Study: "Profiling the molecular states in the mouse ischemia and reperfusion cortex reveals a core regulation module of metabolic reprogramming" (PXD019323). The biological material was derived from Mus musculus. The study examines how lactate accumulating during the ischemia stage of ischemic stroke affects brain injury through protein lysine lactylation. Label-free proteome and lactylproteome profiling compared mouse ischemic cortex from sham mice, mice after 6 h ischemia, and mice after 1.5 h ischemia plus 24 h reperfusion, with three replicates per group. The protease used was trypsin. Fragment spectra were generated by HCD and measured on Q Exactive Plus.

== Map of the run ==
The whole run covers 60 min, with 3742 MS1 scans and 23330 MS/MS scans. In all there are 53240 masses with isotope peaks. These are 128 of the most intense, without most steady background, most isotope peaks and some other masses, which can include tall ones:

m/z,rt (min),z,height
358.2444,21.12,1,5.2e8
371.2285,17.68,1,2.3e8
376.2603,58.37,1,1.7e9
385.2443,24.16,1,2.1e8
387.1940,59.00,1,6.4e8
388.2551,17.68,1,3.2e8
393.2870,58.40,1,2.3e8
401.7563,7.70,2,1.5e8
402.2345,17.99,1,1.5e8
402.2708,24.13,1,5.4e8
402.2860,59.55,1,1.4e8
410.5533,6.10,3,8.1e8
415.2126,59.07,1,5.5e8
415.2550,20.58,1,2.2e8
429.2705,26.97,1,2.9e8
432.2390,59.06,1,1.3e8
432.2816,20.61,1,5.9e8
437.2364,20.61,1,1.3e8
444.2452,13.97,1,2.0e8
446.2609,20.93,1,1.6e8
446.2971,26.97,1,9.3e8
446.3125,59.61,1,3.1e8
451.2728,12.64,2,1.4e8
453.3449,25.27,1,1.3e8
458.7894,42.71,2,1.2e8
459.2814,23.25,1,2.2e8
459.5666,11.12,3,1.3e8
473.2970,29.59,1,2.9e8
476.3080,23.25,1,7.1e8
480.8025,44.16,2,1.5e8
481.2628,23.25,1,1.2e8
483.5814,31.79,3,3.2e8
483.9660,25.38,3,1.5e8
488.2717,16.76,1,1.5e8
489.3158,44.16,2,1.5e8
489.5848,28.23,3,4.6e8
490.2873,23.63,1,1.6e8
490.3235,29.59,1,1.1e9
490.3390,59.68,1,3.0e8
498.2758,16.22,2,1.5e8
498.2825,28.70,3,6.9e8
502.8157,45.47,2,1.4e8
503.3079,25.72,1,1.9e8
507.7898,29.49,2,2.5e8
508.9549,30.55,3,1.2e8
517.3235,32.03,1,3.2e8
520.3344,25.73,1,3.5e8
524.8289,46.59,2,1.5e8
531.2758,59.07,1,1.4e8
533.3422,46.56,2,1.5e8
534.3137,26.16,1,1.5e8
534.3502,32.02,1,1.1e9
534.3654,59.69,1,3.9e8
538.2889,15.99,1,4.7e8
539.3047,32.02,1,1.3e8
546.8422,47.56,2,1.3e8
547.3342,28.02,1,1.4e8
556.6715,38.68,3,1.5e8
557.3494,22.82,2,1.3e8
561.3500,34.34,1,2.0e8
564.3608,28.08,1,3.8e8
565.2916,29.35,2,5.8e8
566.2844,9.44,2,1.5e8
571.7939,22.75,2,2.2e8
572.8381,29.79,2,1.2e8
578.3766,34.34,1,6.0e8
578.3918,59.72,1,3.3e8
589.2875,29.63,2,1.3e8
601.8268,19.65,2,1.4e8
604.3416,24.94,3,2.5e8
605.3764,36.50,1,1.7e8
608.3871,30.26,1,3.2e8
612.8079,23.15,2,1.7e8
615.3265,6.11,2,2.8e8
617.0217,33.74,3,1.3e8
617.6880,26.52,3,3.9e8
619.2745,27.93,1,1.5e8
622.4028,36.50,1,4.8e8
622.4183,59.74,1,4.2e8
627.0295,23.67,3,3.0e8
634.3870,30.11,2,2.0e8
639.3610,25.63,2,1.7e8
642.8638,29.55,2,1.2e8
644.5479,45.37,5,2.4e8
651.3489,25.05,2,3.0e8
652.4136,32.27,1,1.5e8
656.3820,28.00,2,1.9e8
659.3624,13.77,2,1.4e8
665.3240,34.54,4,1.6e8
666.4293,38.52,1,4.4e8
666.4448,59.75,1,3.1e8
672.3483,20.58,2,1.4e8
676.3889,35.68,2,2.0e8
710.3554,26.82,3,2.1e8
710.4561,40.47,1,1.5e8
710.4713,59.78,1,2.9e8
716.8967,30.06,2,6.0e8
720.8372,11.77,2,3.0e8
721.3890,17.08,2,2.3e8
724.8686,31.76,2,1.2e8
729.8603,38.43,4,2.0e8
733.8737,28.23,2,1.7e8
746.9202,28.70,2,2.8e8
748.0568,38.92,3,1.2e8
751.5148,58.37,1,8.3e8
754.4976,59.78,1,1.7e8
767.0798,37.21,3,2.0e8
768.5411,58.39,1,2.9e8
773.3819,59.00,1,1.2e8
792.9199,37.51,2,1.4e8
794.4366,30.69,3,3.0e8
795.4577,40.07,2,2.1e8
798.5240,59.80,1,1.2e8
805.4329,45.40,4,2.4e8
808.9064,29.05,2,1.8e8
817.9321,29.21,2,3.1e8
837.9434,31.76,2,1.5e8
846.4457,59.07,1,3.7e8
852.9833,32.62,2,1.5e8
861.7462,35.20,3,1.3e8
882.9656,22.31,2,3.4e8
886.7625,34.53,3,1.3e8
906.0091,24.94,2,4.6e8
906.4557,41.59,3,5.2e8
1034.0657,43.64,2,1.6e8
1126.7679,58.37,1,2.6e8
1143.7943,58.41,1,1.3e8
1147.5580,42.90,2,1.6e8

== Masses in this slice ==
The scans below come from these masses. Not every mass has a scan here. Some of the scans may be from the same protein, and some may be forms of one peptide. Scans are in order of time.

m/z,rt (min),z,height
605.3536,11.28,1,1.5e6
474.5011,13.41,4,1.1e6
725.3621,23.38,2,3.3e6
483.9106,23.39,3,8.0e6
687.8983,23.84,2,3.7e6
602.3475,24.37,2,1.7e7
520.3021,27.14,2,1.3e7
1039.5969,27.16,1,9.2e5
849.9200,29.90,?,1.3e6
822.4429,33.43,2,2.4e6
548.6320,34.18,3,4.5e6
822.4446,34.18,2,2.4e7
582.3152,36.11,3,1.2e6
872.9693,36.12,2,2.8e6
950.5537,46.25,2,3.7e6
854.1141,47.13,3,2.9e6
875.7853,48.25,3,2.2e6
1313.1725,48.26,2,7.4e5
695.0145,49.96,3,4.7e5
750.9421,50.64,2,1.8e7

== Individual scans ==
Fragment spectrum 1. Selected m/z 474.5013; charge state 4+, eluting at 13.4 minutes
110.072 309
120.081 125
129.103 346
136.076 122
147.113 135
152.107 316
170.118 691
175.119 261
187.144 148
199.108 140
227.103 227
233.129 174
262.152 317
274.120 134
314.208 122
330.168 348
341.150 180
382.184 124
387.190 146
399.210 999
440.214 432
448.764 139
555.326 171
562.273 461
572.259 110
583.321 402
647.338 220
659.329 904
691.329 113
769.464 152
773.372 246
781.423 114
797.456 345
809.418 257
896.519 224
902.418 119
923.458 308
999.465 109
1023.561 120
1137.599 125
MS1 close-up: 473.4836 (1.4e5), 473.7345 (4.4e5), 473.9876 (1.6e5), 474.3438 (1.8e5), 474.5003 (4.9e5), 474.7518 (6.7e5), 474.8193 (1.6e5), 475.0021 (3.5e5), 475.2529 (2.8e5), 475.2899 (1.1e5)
Candidate peptides: {"VK[+86.0368]TDRPLPENPYHSR": 0.90}
Assignments: 110.07 Imm-H; 136.08 Imm-Y; 175.12 y1; 199.11 int PE-CO; 227.10 int PE; 262.15 y2; 314.21 b2; 330.17 y5 2+; 382.18 y3-NH3; 387.19 y6 2+; 399.21 y3; 448.76 b7 2+; 562.27 y4; 659.33 y5; 773.37 y6; 896.52 b7; 902.42 y7; 999.47 y8

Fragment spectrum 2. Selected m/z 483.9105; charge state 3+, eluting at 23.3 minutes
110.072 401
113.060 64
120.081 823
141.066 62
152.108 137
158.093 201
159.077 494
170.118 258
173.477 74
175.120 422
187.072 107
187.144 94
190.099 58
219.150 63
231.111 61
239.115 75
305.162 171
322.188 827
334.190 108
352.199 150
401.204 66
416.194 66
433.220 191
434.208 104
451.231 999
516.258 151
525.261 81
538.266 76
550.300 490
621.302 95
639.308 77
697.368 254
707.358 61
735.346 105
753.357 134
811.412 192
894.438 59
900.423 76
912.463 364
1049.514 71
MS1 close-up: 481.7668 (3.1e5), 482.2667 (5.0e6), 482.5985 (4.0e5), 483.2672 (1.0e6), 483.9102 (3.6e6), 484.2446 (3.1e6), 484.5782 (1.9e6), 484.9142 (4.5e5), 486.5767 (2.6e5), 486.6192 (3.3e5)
Candidate peptides: {"DAK[+86.0368]HTNFVEFR": 0.90}
Assignments: 110.07 Imm-H; 120.08 Imm-F; 158.09 y1-NH3; 159.08 a2; 175.12 y1; 187.07 b2; 239.12 int HT; 305.16 y2-NH3; 322.19 y2; 352.20 int K[+86.0368]H; 401.20 b3; 433.22 y3-H2O; 434.21 y3-NH3; 451.23 y3; 516.26 y8-H2O 2+; 525.26 y8 2+; 538.27 b4; 550.30 y4; 621.30 b5-H2O; 639.31 b5; 697.37 y5; 735.35 b6-H2O; 753.36 b6; 811.41 y6; 900.42 b7; 912.46 y7; 1049.51 y8

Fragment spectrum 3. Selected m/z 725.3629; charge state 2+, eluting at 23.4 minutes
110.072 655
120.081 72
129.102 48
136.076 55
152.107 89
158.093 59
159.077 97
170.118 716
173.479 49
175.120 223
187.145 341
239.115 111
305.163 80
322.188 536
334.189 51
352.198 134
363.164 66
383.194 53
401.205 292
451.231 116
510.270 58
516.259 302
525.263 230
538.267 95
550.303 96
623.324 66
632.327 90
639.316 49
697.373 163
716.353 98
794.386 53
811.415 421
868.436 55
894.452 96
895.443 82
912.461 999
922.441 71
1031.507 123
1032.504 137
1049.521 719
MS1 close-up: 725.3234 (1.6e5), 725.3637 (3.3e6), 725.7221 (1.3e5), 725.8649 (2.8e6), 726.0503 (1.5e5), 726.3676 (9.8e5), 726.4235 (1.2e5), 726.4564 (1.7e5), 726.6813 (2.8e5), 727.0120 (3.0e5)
Same neutral mass as scan 2, at another charge and at about the same time. Recurring here: that scan's y2, y3, y4, y5, y6, y7, y8 and y8 2+.
Candidate peptides: {"DAK[+86.0368]HTNFVEFR": 0.90}
Assignments: 110.07 Imm-H; 120.08 Imm-F; 158.09 y1-NH3; 159.08 a2; 175.12 y1; 239.12 int HT; 305.16 y2-NH3; 322.19 y2; 352.20 int K[+86.0368]H; 383.19 b3-H2O; 401.21 b3; 451.23 y3; 510.27 a4; 516.26 y8-H2O 2+; 525.26 y8 2+; 538.27 b4; 550.30 y4; 623.32 y9-H2O 2+; 632.33 y9 2+; 639.32 b5; 697.37 y5; 716.35 prec-H2O 2+; 794.39 y6-NH3; 811.42 y6; 894.45 y7-H2O; 895.44 y7-NH3; 912.46 y7; 1031.51 y8-H2O; 1032.50 y8-NH3; 1049.52 y8

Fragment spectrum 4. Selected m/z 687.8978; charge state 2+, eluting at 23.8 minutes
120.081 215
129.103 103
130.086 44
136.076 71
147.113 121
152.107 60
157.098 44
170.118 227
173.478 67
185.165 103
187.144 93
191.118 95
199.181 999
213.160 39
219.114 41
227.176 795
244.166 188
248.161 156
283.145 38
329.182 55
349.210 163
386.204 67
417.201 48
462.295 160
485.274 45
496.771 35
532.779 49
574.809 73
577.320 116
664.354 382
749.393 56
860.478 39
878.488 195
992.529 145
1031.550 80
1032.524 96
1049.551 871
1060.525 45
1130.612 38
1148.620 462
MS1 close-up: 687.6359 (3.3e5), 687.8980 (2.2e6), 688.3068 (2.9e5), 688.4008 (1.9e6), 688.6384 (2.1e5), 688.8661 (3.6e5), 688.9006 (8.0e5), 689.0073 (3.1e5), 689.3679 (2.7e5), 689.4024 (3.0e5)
Candidate peptides: {"LLVGNK[+86.0368]SDLTTK": 0.90}
Assignments: 129.10 y1-H2O; 130.09 y1-NH3; 147.11 y1; 157.10 int VG; 185.17 int LV-CO; 199.18 a2; 213.16 int LV; 227.18 b2; 248.16 y2; 329.18 int NK[+86.0368]; 349.21 y3; 386.20 int GNK[+86.0368]; 417.20 int K[+86.0368]SD; 462.30 y4; 485.27 int VGNK[+86.0368]; 496.77 y8 2+; 574.81 y10 2+; 577.32 y5; 664.35 y6; 860.48 y7-H2O; 878.49 y7; 992.53 y8; 1032.52 y9-NH3; 1049.55 y9; 1130.61 y10-H2O; 1148.62 y10

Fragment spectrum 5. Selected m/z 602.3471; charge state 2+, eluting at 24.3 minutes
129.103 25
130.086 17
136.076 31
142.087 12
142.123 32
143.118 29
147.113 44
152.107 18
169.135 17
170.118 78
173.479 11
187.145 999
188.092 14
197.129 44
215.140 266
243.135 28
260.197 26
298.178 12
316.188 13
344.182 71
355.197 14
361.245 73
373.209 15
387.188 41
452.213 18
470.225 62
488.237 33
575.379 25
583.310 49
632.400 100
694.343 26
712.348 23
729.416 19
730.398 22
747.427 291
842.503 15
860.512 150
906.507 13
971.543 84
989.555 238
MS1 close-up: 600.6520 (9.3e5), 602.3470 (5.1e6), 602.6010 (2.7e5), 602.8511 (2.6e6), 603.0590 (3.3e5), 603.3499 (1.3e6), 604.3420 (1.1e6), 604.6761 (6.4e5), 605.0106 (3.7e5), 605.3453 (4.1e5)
Candidate peptides: {"TIELDGK[+86.0368]TIK": 0.90}
Assignments: 129.10 y1-H2O; 130.09 y1-NH3; 147.11 y1; 187.15 a2; 197.13 b2-H2O; 215.14 b2; 243.14 int IE; 260.20 y2; 316.19 a3; 344.18 b3; 355.20 int GK[+86.0368]T-H2O; 361.25 y3; 373.21 int GK[+86.0368]T; 387.19 int DGK[+86.0368]; 488.24 int DGK[+86.0368]T; 575.38 y4; 632.40 y5; 729.42 y6-H2O; 730.40 y6-NH3; 747.43 y6; 842.50 y7-H2O; 860.51 y7; 971.54 y8-H2O; 989.56 y8

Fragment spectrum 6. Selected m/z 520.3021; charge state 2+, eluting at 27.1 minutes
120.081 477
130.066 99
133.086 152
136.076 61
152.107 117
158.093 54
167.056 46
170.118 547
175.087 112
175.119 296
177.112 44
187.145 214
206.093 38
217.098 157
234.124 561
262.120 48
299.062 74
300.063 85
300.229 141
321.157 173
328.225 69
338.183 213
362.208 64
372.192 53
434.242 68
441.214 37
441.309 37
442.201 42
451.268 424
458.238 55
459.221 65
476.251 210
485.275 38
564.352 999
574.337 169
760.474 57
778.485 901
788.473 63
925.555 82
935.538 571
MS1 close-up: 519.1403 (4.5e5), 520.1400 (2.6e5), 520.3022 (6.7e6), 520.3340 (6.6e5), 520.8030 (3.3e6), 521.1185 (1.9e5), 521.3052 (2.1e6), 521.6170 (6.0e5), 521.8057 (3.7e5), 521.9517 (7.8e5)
Candidate peptides: {"NFK[+86.0368]IIYR": 0.90}
Assignments: 120.08 Imm-F; 136.08 Imm-Y; 158.09 y1-NH3; 175.12 y1; 234.12 a2; 262.12 b2; 300.23 int K[+86.0368]I-CO; 321.16 y2-NH3; 328.23 int K[+86.0368]I; 338.18 y2; 362.21 int FK[+86.0368]; 434.24 y3-NH3; 441.31 int K[+86.0368]II; 451.27 y3; 458.24 b3-H2O; 459.22 b3-NH3; 476.25 b3; 564.35 y4; 778.49 y5; 925.56 y6

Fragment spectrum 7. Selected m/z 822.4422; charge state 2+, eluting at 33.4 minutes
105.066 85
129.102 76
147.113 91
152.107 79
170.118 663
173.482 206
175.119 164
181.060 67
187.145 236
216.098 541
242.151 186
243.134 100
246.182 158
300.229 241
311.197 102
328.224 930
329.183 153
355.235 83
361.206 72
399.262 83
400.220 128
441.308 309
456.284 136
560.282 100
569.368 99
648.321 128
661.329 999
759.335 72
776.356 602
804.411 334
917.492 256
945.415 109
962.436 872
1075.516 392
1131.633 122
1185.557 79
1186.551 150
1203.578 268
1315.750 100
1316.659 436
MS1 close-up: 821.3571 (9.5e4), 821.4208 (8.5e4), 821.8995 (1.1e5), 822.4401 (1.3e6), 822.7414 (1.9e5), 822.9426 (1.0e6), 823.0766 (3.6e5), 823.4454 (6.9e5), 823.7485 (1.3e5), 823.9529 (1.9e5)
Candidate peptides: {"IK[+86.0368]LQIWDTAGQER": 0.90}
Assignments: 175.12 y1; 242.15 int LQ; 300.23 a2; 311.20 b2-NH3; 328.22 b2; 355.24 int LQI; 441.31 b3; 456.28 int K[+86.0368]LQ; 560.28 y5; 569.37 b4; 661.33 y6; 759.34 y7-NH3; 776.36 y7; 945.42 y8-NH3; 962.44 y8; 1075.52 y9; 1186.55 y10-NH3; 1203.58 y10; 1316.66 y11

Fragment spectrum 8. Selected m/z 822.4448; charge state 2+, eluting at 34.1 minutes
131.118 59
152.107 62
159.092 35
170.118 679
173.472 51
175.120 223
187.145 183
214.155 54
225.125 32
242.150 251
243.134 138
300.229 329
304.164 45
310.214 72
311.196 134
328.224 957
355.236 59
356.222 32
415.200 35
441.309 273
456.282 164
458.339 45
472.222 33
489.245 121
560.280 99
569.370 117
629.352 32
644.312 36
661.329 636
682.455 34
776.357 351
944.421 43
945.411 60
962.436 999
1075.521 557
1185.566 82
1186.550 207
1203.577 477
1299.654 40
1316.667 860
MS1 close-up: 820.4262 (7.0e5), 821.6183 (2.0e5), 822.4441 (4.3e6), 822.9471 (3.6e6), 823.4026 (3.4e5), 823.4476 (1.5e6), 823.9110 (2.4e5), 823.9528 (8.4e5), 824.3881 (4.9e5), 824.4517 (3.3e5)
Same precursor as scan 7. The peaks in common include that scan's y1, y5, y6, y7, y8, y9, y10 and y11.
Candidate peptides: {"IK[+86.0368]LQIWDTAGQER": 0.90}
Assignments: 159.09 Imm-W; 175.12 y1; 214.16 int LQ-CO; 242.15 int LQ; 300.23 a2; 304.16 y2; 310.21 b2-H2O; 311.20 b2-NH3; 328.22 b2; 355.24 int LQI; 415.20 y3-NH3; 441.31 b3; 456.28 int K[+86.0368]LQ; 472.22 y4-NH3; 489.25 y4; 560.28 y5; 569.37 b4; 661.33 y6; 682.46 b5; 776.36 y7; 944.42 y8-H2O; 945.41 y8-NH3; 962.44 y8; 1075.52 y9; 1185.57 y10-H2O; 1186.55 y10-NH3; 1203.58 y10; 1316.67 y11

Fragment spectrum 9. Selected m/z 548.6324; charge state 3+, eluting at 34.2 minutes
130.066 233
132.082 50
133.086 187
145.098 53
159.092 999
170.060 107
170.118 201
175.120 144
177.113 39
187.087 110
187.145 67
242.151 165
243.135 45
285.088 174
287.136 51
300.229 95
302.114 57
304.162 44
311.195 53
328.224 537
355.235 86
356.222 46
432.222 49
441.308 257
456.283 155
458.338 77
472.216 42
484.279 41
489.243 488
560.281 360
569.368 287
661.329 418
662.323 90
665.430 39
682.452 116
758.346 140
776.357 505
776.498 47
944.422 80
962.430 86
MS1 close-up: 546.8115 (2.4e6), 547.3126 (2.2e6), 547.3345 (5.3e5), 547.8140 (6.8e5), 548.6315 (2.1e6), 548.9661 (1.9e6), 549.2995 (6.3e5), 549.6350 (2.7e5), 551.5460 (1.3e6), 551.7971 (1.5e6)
Same neutral mass as scan 8, in a different charge state and at about the same time. Shared peaks include that scan's b5, y1, y2, y4, y5, y6, y7 and y8.
Candidate peptides: {"IK[+86.0368]LQIWDTAGQER": 0.90}
Assignments: 159.09 Imm-W; 175.12 y1; 242.15 int LQ; 287.14 y2-NH3; 300.23 a2; 302.11 int WD; 304.16 y2; 311.20 b2-NH3; 328.22 b2; 355.24 int LQI; 432.22 y3; 441.31 b3; 456.28 int K[+86.0368]LQ; 472.22 y4-NH3; 489.24 y4; 560.28 y5; 569.37 b4; 661.33 y6; 665.43 b5-NH3; 682.45 b5; 758.35 y7-H2O; 776.36 y7; 944.42 y8-H2O; 962.43 y8

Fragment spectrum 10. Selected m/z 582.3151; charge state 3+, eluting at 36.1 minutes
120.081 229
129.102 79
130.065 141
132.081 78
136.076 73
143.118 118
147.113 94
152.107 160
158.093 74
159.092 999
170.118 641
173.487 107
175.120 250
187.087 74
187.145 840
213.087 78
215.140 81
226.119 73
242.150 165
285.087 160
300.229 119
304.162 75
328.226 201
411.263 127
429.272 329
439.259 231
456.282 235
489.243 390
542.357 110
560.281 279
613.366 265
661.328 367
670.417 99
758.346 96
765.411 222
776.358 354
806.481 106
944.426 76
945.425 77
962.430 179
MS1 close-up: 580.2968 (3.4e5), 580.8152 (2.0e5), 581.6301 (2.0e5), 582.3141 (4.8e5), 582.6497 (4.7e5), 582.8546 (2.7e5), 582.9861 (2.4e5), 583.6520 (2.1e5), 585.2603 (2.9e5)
Against scan 9, the neutral mass is about 101.05 Da heavier. Recurring here: that scan's y1, y2, y4, y5, y6, y7 and y8. Shifted by that mass: scan 9's b2 to 429.27 (b3 here), b3 to 542.36 (b4 here), b4 to 670.42 (b5 here).
Candidate peptides: {"TIK[+86.0368]LQIWDTAGQER": 0.90}
Assignments: 158.09 y1-NH3; 159.09 Imm-W; 175.12 y1; 187.15 a2; 215.14 b2; 242.15 int LQ; 300.23 int IK[+86.0368]-CO; 304.16 y2; 328.23 int IK[+86.0368]; 411.26 b3-H2O; 429.27 b3; 456.28 int K[+86.0368]LQ; 489.24 y4; 542.36 b4; 560.28 y5; 661.33 y6; 670.42 b5; 758.35 y7-H2O; 776.36 y7; 944.43 y8-H2O; 945.43 y8-H2O iso1; 962.43 y8

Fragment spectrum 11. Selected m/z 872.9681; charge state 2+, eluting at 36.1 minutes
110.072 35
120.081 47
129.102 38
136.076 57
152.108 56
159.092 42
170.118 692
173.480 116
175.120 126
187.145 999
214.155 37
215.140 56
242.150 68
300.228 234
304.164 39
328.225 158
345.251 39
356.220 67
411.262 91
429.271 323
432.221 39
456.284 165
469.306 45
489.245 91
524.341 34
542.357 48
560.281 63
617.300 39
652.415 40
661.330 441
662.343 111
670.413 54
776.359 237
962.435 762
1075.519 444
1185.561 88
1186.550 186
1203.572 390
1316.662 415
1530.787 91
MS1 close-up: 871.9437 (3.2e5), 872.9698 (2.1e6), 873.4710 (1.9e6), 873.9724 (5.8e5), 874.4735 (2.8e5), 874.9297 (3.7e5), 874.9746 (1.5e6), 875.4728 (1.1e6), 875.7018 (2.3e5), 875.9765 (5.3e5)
Same neutral mass as scan 10, at another charge and at about the same time. Shared peaks include that scan's b5, y1, y2, y4, y5, y6, y7 and y8.
Candidate peptides: {"TIK[+86.0368]LQIWDTAGQER": 0.90}
Assignments: 159.09 Imm-W; 175.12 y1; 187.15 a2; 214.16 int LQ-CO; 215.14 b2; 242.15 int LQ; 300.23 int IK[+86.0368]-CO; 304.16 y2; 328.23 int IK[+86.0368]; 411.26 b3-H2O; 429.27 b3; 432.22 y3; 456.28 int K[+86.0368]LQ; 489.25 y4; 524.34 b4-H2O; 542.36 b4; 560.28 y5; 661.33 y6; 670.41 b5; 776.36 y7; 962.44 y8; 1075.52 y9; 1185.56 y10-H2O; 1186.55 y10-NH3; 1203.57 y10; 1316.66 y11; 1530.79 y12

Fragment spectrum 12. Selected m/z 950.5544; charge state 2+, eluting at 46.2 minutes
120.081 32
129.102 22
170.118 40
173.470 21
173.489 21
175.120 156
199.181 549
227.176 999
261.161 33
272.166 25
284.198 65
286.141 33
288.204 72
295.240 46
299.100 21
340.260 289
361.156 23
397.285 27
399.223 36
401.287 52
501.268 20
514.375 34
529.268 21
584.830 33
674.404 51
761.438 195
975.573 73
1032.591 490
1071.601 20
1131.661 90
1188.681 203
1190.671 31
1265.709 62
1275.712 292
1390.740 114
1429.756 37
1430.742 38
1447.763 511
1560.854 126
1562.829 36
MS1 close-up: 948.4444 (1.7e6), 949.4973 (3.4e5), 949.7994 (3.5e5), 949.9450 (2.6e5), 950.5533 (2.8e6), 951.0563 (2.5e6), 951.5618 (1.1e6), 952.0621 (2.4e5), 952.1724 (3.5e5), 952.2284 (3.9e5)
Candidate peptides: {"LLLIGDSGVGK[+86.0368]SC[+57.0215]LLLR": 0.90}
Assignments: 175.12 y1; 199.18 a2; 227.18 b2; 284.20 int LIG; 286.14 int IGD; 288.20 y2; 340.26 b3; 361.16 int SC[+57.0215]L; 397.29 int LLIG; 399.22 int LIGD; 401.29 y3; 514.38 y4; 674.40 y5; 761.44 y6; 975.57 y7; 1032.59 y8; 1131.66 y9; 1188.68 y10; 1275.71 y11; 1390.74 y12; 1429.76 y13-H2O; 1430.74 y13-NH3; 1447.76 y13; 1560.85 y14

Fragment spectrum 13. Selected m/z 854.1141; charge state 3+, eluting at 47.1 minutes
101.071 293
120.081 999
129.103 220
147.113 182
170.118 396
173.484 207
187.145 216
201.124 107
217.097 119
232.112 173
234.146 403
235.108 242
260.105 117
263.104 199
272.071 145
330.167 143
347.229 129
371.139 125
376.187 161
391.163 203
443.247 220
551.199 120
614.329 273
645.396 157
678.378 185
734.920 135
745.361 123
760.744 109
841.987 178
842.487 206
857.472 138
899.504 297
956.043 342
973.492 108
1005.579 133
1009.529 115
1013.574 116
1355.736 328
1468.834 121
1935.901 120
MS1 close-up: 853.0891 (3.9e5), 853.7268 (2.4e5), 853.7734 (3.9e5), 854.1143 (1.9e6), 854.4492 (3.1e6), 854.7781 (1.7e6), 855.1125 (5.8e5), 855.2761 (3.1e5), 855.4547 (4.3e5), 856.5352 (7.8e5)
Candidate peptides: {"FDQC[+57.0215]VLDK[+86.0368]LGWVRPDLGQLSK": 0.90}
Assignments: 101.07 Imm-Q; 120.08 Imm-F; 129.10 y1-H2O; 147.11 y1; 201.12 int LS; 232.11 int C[+57.0215]V-CO; 234.15 y2; 235.11 a2; 260.11 int C[+57.0215]V; 263.10 b2; 330.17 int DK[+86.0368]; 347.23 y3; 391.16 b3; 551.20 b4; 645.40 y6; 678.38 y12 2+; 734.92 y13 2+; 841.99 y14 2+; 842.49 y14 2+ iso1; 857.47 y8; 899.50 y15 2+; 956.04 y16 2+; 1005.58 y17 2+; 1013.57 y9; 1468.83 y13

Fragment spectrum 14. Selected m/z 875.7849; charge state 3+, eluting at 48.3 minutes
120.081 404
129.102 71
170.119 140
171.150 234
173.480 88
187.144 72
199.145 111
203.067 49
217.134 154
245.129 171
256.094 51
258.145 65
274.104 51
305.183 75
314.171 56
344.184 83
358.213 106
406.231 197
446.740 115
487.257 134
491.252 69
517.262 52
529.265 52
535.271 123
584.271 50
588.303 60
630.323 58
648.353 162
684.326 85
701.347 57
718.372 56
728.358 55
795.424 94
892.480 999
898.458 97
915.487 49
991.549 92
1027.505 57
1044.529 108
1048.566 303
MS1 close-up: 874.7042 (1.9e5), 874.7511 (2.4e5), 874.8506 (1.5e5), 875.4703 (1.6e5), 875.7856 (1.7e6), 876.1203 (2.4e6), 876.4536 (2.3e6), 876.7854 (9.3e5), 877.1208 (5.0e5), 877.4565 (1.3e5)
Candidate peptides: {"VVDNTTAK[+86.0368]EFADSLGVPFLETSAK": 0.90}
Assignments: 120.08 Imm-F; 129.10 y1-H2O; 171.15 a2; 199.15 b2; 203.07 int DS; 217.13 int PF-CO; 245.13 int PF; 256.09 int ADS-H2O; 258.15 int SLG; 274.10 int ADS; 305.18 y3; 314.17 b3; 344.18 int K[+86.0368]E; 358.21 int PFL; 406.23 y4; 446.74 y8 2+; 487.26 int PFLE; 491.25 int K[+86.0368]EF; 517.26 y5-H2O; 529.27 b5; 535.27 y5; 588.30 int PFLET; 648.35 y6; 684.33 b7-NH3; 701.35 b7; 795.42 y7; 892.48 y8; 898.46 b8-NH3; 915.49 b8; 991.55 y9; 1027.51 b9-NH3; 1044.53 b9; 1048.57 y10

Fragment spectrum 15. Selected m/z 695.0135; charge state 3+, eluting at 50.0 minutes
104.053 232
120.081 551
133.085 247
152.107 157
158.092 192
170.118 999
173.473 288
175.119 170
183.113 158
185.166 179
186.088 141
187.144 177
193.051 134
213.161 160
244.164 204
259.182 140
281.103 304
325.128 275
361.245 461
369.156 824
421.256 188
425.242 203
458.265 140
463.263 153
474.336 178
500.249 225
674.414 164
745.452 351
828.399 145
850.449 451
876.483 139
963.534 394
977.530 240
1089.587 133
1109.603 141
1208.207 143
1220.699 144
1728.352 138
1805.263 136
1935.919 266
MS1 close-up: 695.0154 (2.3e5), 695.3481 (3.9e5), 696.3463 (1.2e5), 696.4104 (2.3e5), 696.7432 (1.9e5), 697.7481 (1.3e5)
Candidate peptides: {"NATNVEQAFMTMAAEIK[+86.0368]K": 0.75, "NATNVEQAFMTMAAEIKK[+86.0368]": 0.15}
Assignments under the best match: 104.05 Imm-M; 120.08 Imm-F; 158.09 a2; 186.09 b2; 361.25 y2; 474.34 y3; 500.25 b5; 674.41 y5; 745.45 y6; 828.40 b8; 876.48 y7; 977.53 y8

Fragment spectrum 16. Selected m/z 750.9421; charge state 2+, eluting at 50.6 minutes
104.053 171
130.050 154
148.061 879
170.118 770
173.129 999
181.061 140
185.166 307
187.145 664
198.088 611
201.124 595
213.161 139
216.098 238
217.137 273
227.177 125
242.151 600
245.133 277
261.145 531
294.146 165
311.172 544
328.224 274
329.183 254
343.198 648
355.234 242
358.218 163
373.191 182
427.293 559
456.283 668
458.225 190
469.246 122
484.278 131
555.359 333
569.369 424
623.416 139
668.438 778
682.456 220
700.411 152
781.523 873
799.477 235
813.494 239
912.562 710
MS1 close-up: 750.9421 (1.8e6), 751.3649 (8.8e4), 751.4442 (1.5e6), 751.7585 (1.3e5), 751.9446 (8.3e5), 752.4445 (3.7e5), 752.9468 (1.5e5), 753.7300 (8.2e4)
Candidate peptides: {"VLK[+86.0368]QLLMLQSLE": 0.90}
Assignments: 104.05 Imm-M; 130.05 y1-H2O; 148.06 y1; 185.17 a2; 213.16 b2; 261.15 y2; 311.17 int LQS-H2O; 329.18 int LQS; 355.23 int QLL; 358.22 int LLM; 373.19 int MLQ; 427.29 b3; 456.28 int LK[+86.0368]Q; 458.23 y4-H2O; 569.37 int LK[+86.0368]QL; 668.44 b5; 781.52 b6; 912.56 b7

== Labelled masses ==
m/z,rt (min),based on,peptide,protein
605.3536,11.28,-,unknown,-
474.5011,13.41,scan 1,VK[+86.0368]TDRPLPENPYHSR,Ndufa8
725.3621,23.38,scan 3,DAK[+86.0368]HTNFVEFR,Ap2s1
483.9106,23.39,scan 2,DAK[+86.0368]HTNFVEFR,Ap2s1
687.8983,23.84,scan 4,LLVGNK[+86.0368]SDLTTK,Rab1b
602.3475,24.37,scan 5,TIELDGK[+86.0368]TIK,Rab1b (or a close relative)
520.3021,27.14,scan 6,NFK[+86.0368]IIYR,Ap2s1 (or a close relative)
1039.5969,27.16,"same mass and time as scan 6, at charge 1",NFK[+86.0368]IIYR,Ap2s1 (or a close relative)
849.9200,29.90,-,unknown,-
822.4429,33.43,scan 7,IK[+86.0368]LQIWDTAGQER,Rab1b (or a close relative)
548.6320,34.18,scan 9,IK[+86.0368]LQIWDTAGQER,Rab1b (or a close relative)
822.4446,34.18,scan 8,IK[+86.0368]LQIWDTAGQER,Rab1b (or a close relative)
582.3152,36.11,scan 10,TIK[+86.0368]LQIWDTAGQER,Rab1b (or a close relative)
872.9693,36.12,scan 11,TIK[+86.0368]LQIWDTAGQER,Rab1b (or a close relative)
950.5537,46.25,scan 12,LLLIGDSGVGK[+86.0368]SC[+57.0215]LLLR,Rab1b (or a close relative)
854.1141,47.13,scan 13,FDQC[+57.0215]VLDK[+86.0368]LGWVRPDLGQLSK,Ndufa8
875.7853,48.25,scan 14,VVDNTTAK[+86.0368]EFADSLGVPFLETSAK,Rab1b
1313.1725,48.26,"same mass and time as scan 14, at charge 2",VVDNTTAK[+86.0368]EFADSLGVPFLETSAK,Rab1b
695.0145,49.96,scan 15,NATNVEQAFMTMAAEIK[+86.0368]K (site uncertain),Rab1b
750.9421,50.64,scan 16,VLK[+86.0368]QLLMLQSLE,Ap2s1

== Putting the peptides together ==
- Scans 1 and 13: 2 peptides of NADH dehydrogenase [ubiquinone] 1 alpha subcomplex subunit 8 (Ndufa8, Q9DCJ5). These scans cover residues 107-127 and 131-145 of its 172 residues.
- Scans 2, 3, 6 and 16: 3 peptides of AP-2 complex subunit sigma (Ap2s1, P62743). These scans cover residues 43-60 and 131-142 of its 142 residues. 1 of the peptides could also come from a close relative.
- Scans 4, 5, 7, 8, 9, 10, 11, 12, 14 and 15: 7 peptides of Ras-related protein Rab-1B (Rab1b, Q9D1G1). These scans cover residues 11-27, 49-69, 117-128 and 130-171 of its 201 residues. 4 of the peptides could also come from a close relative.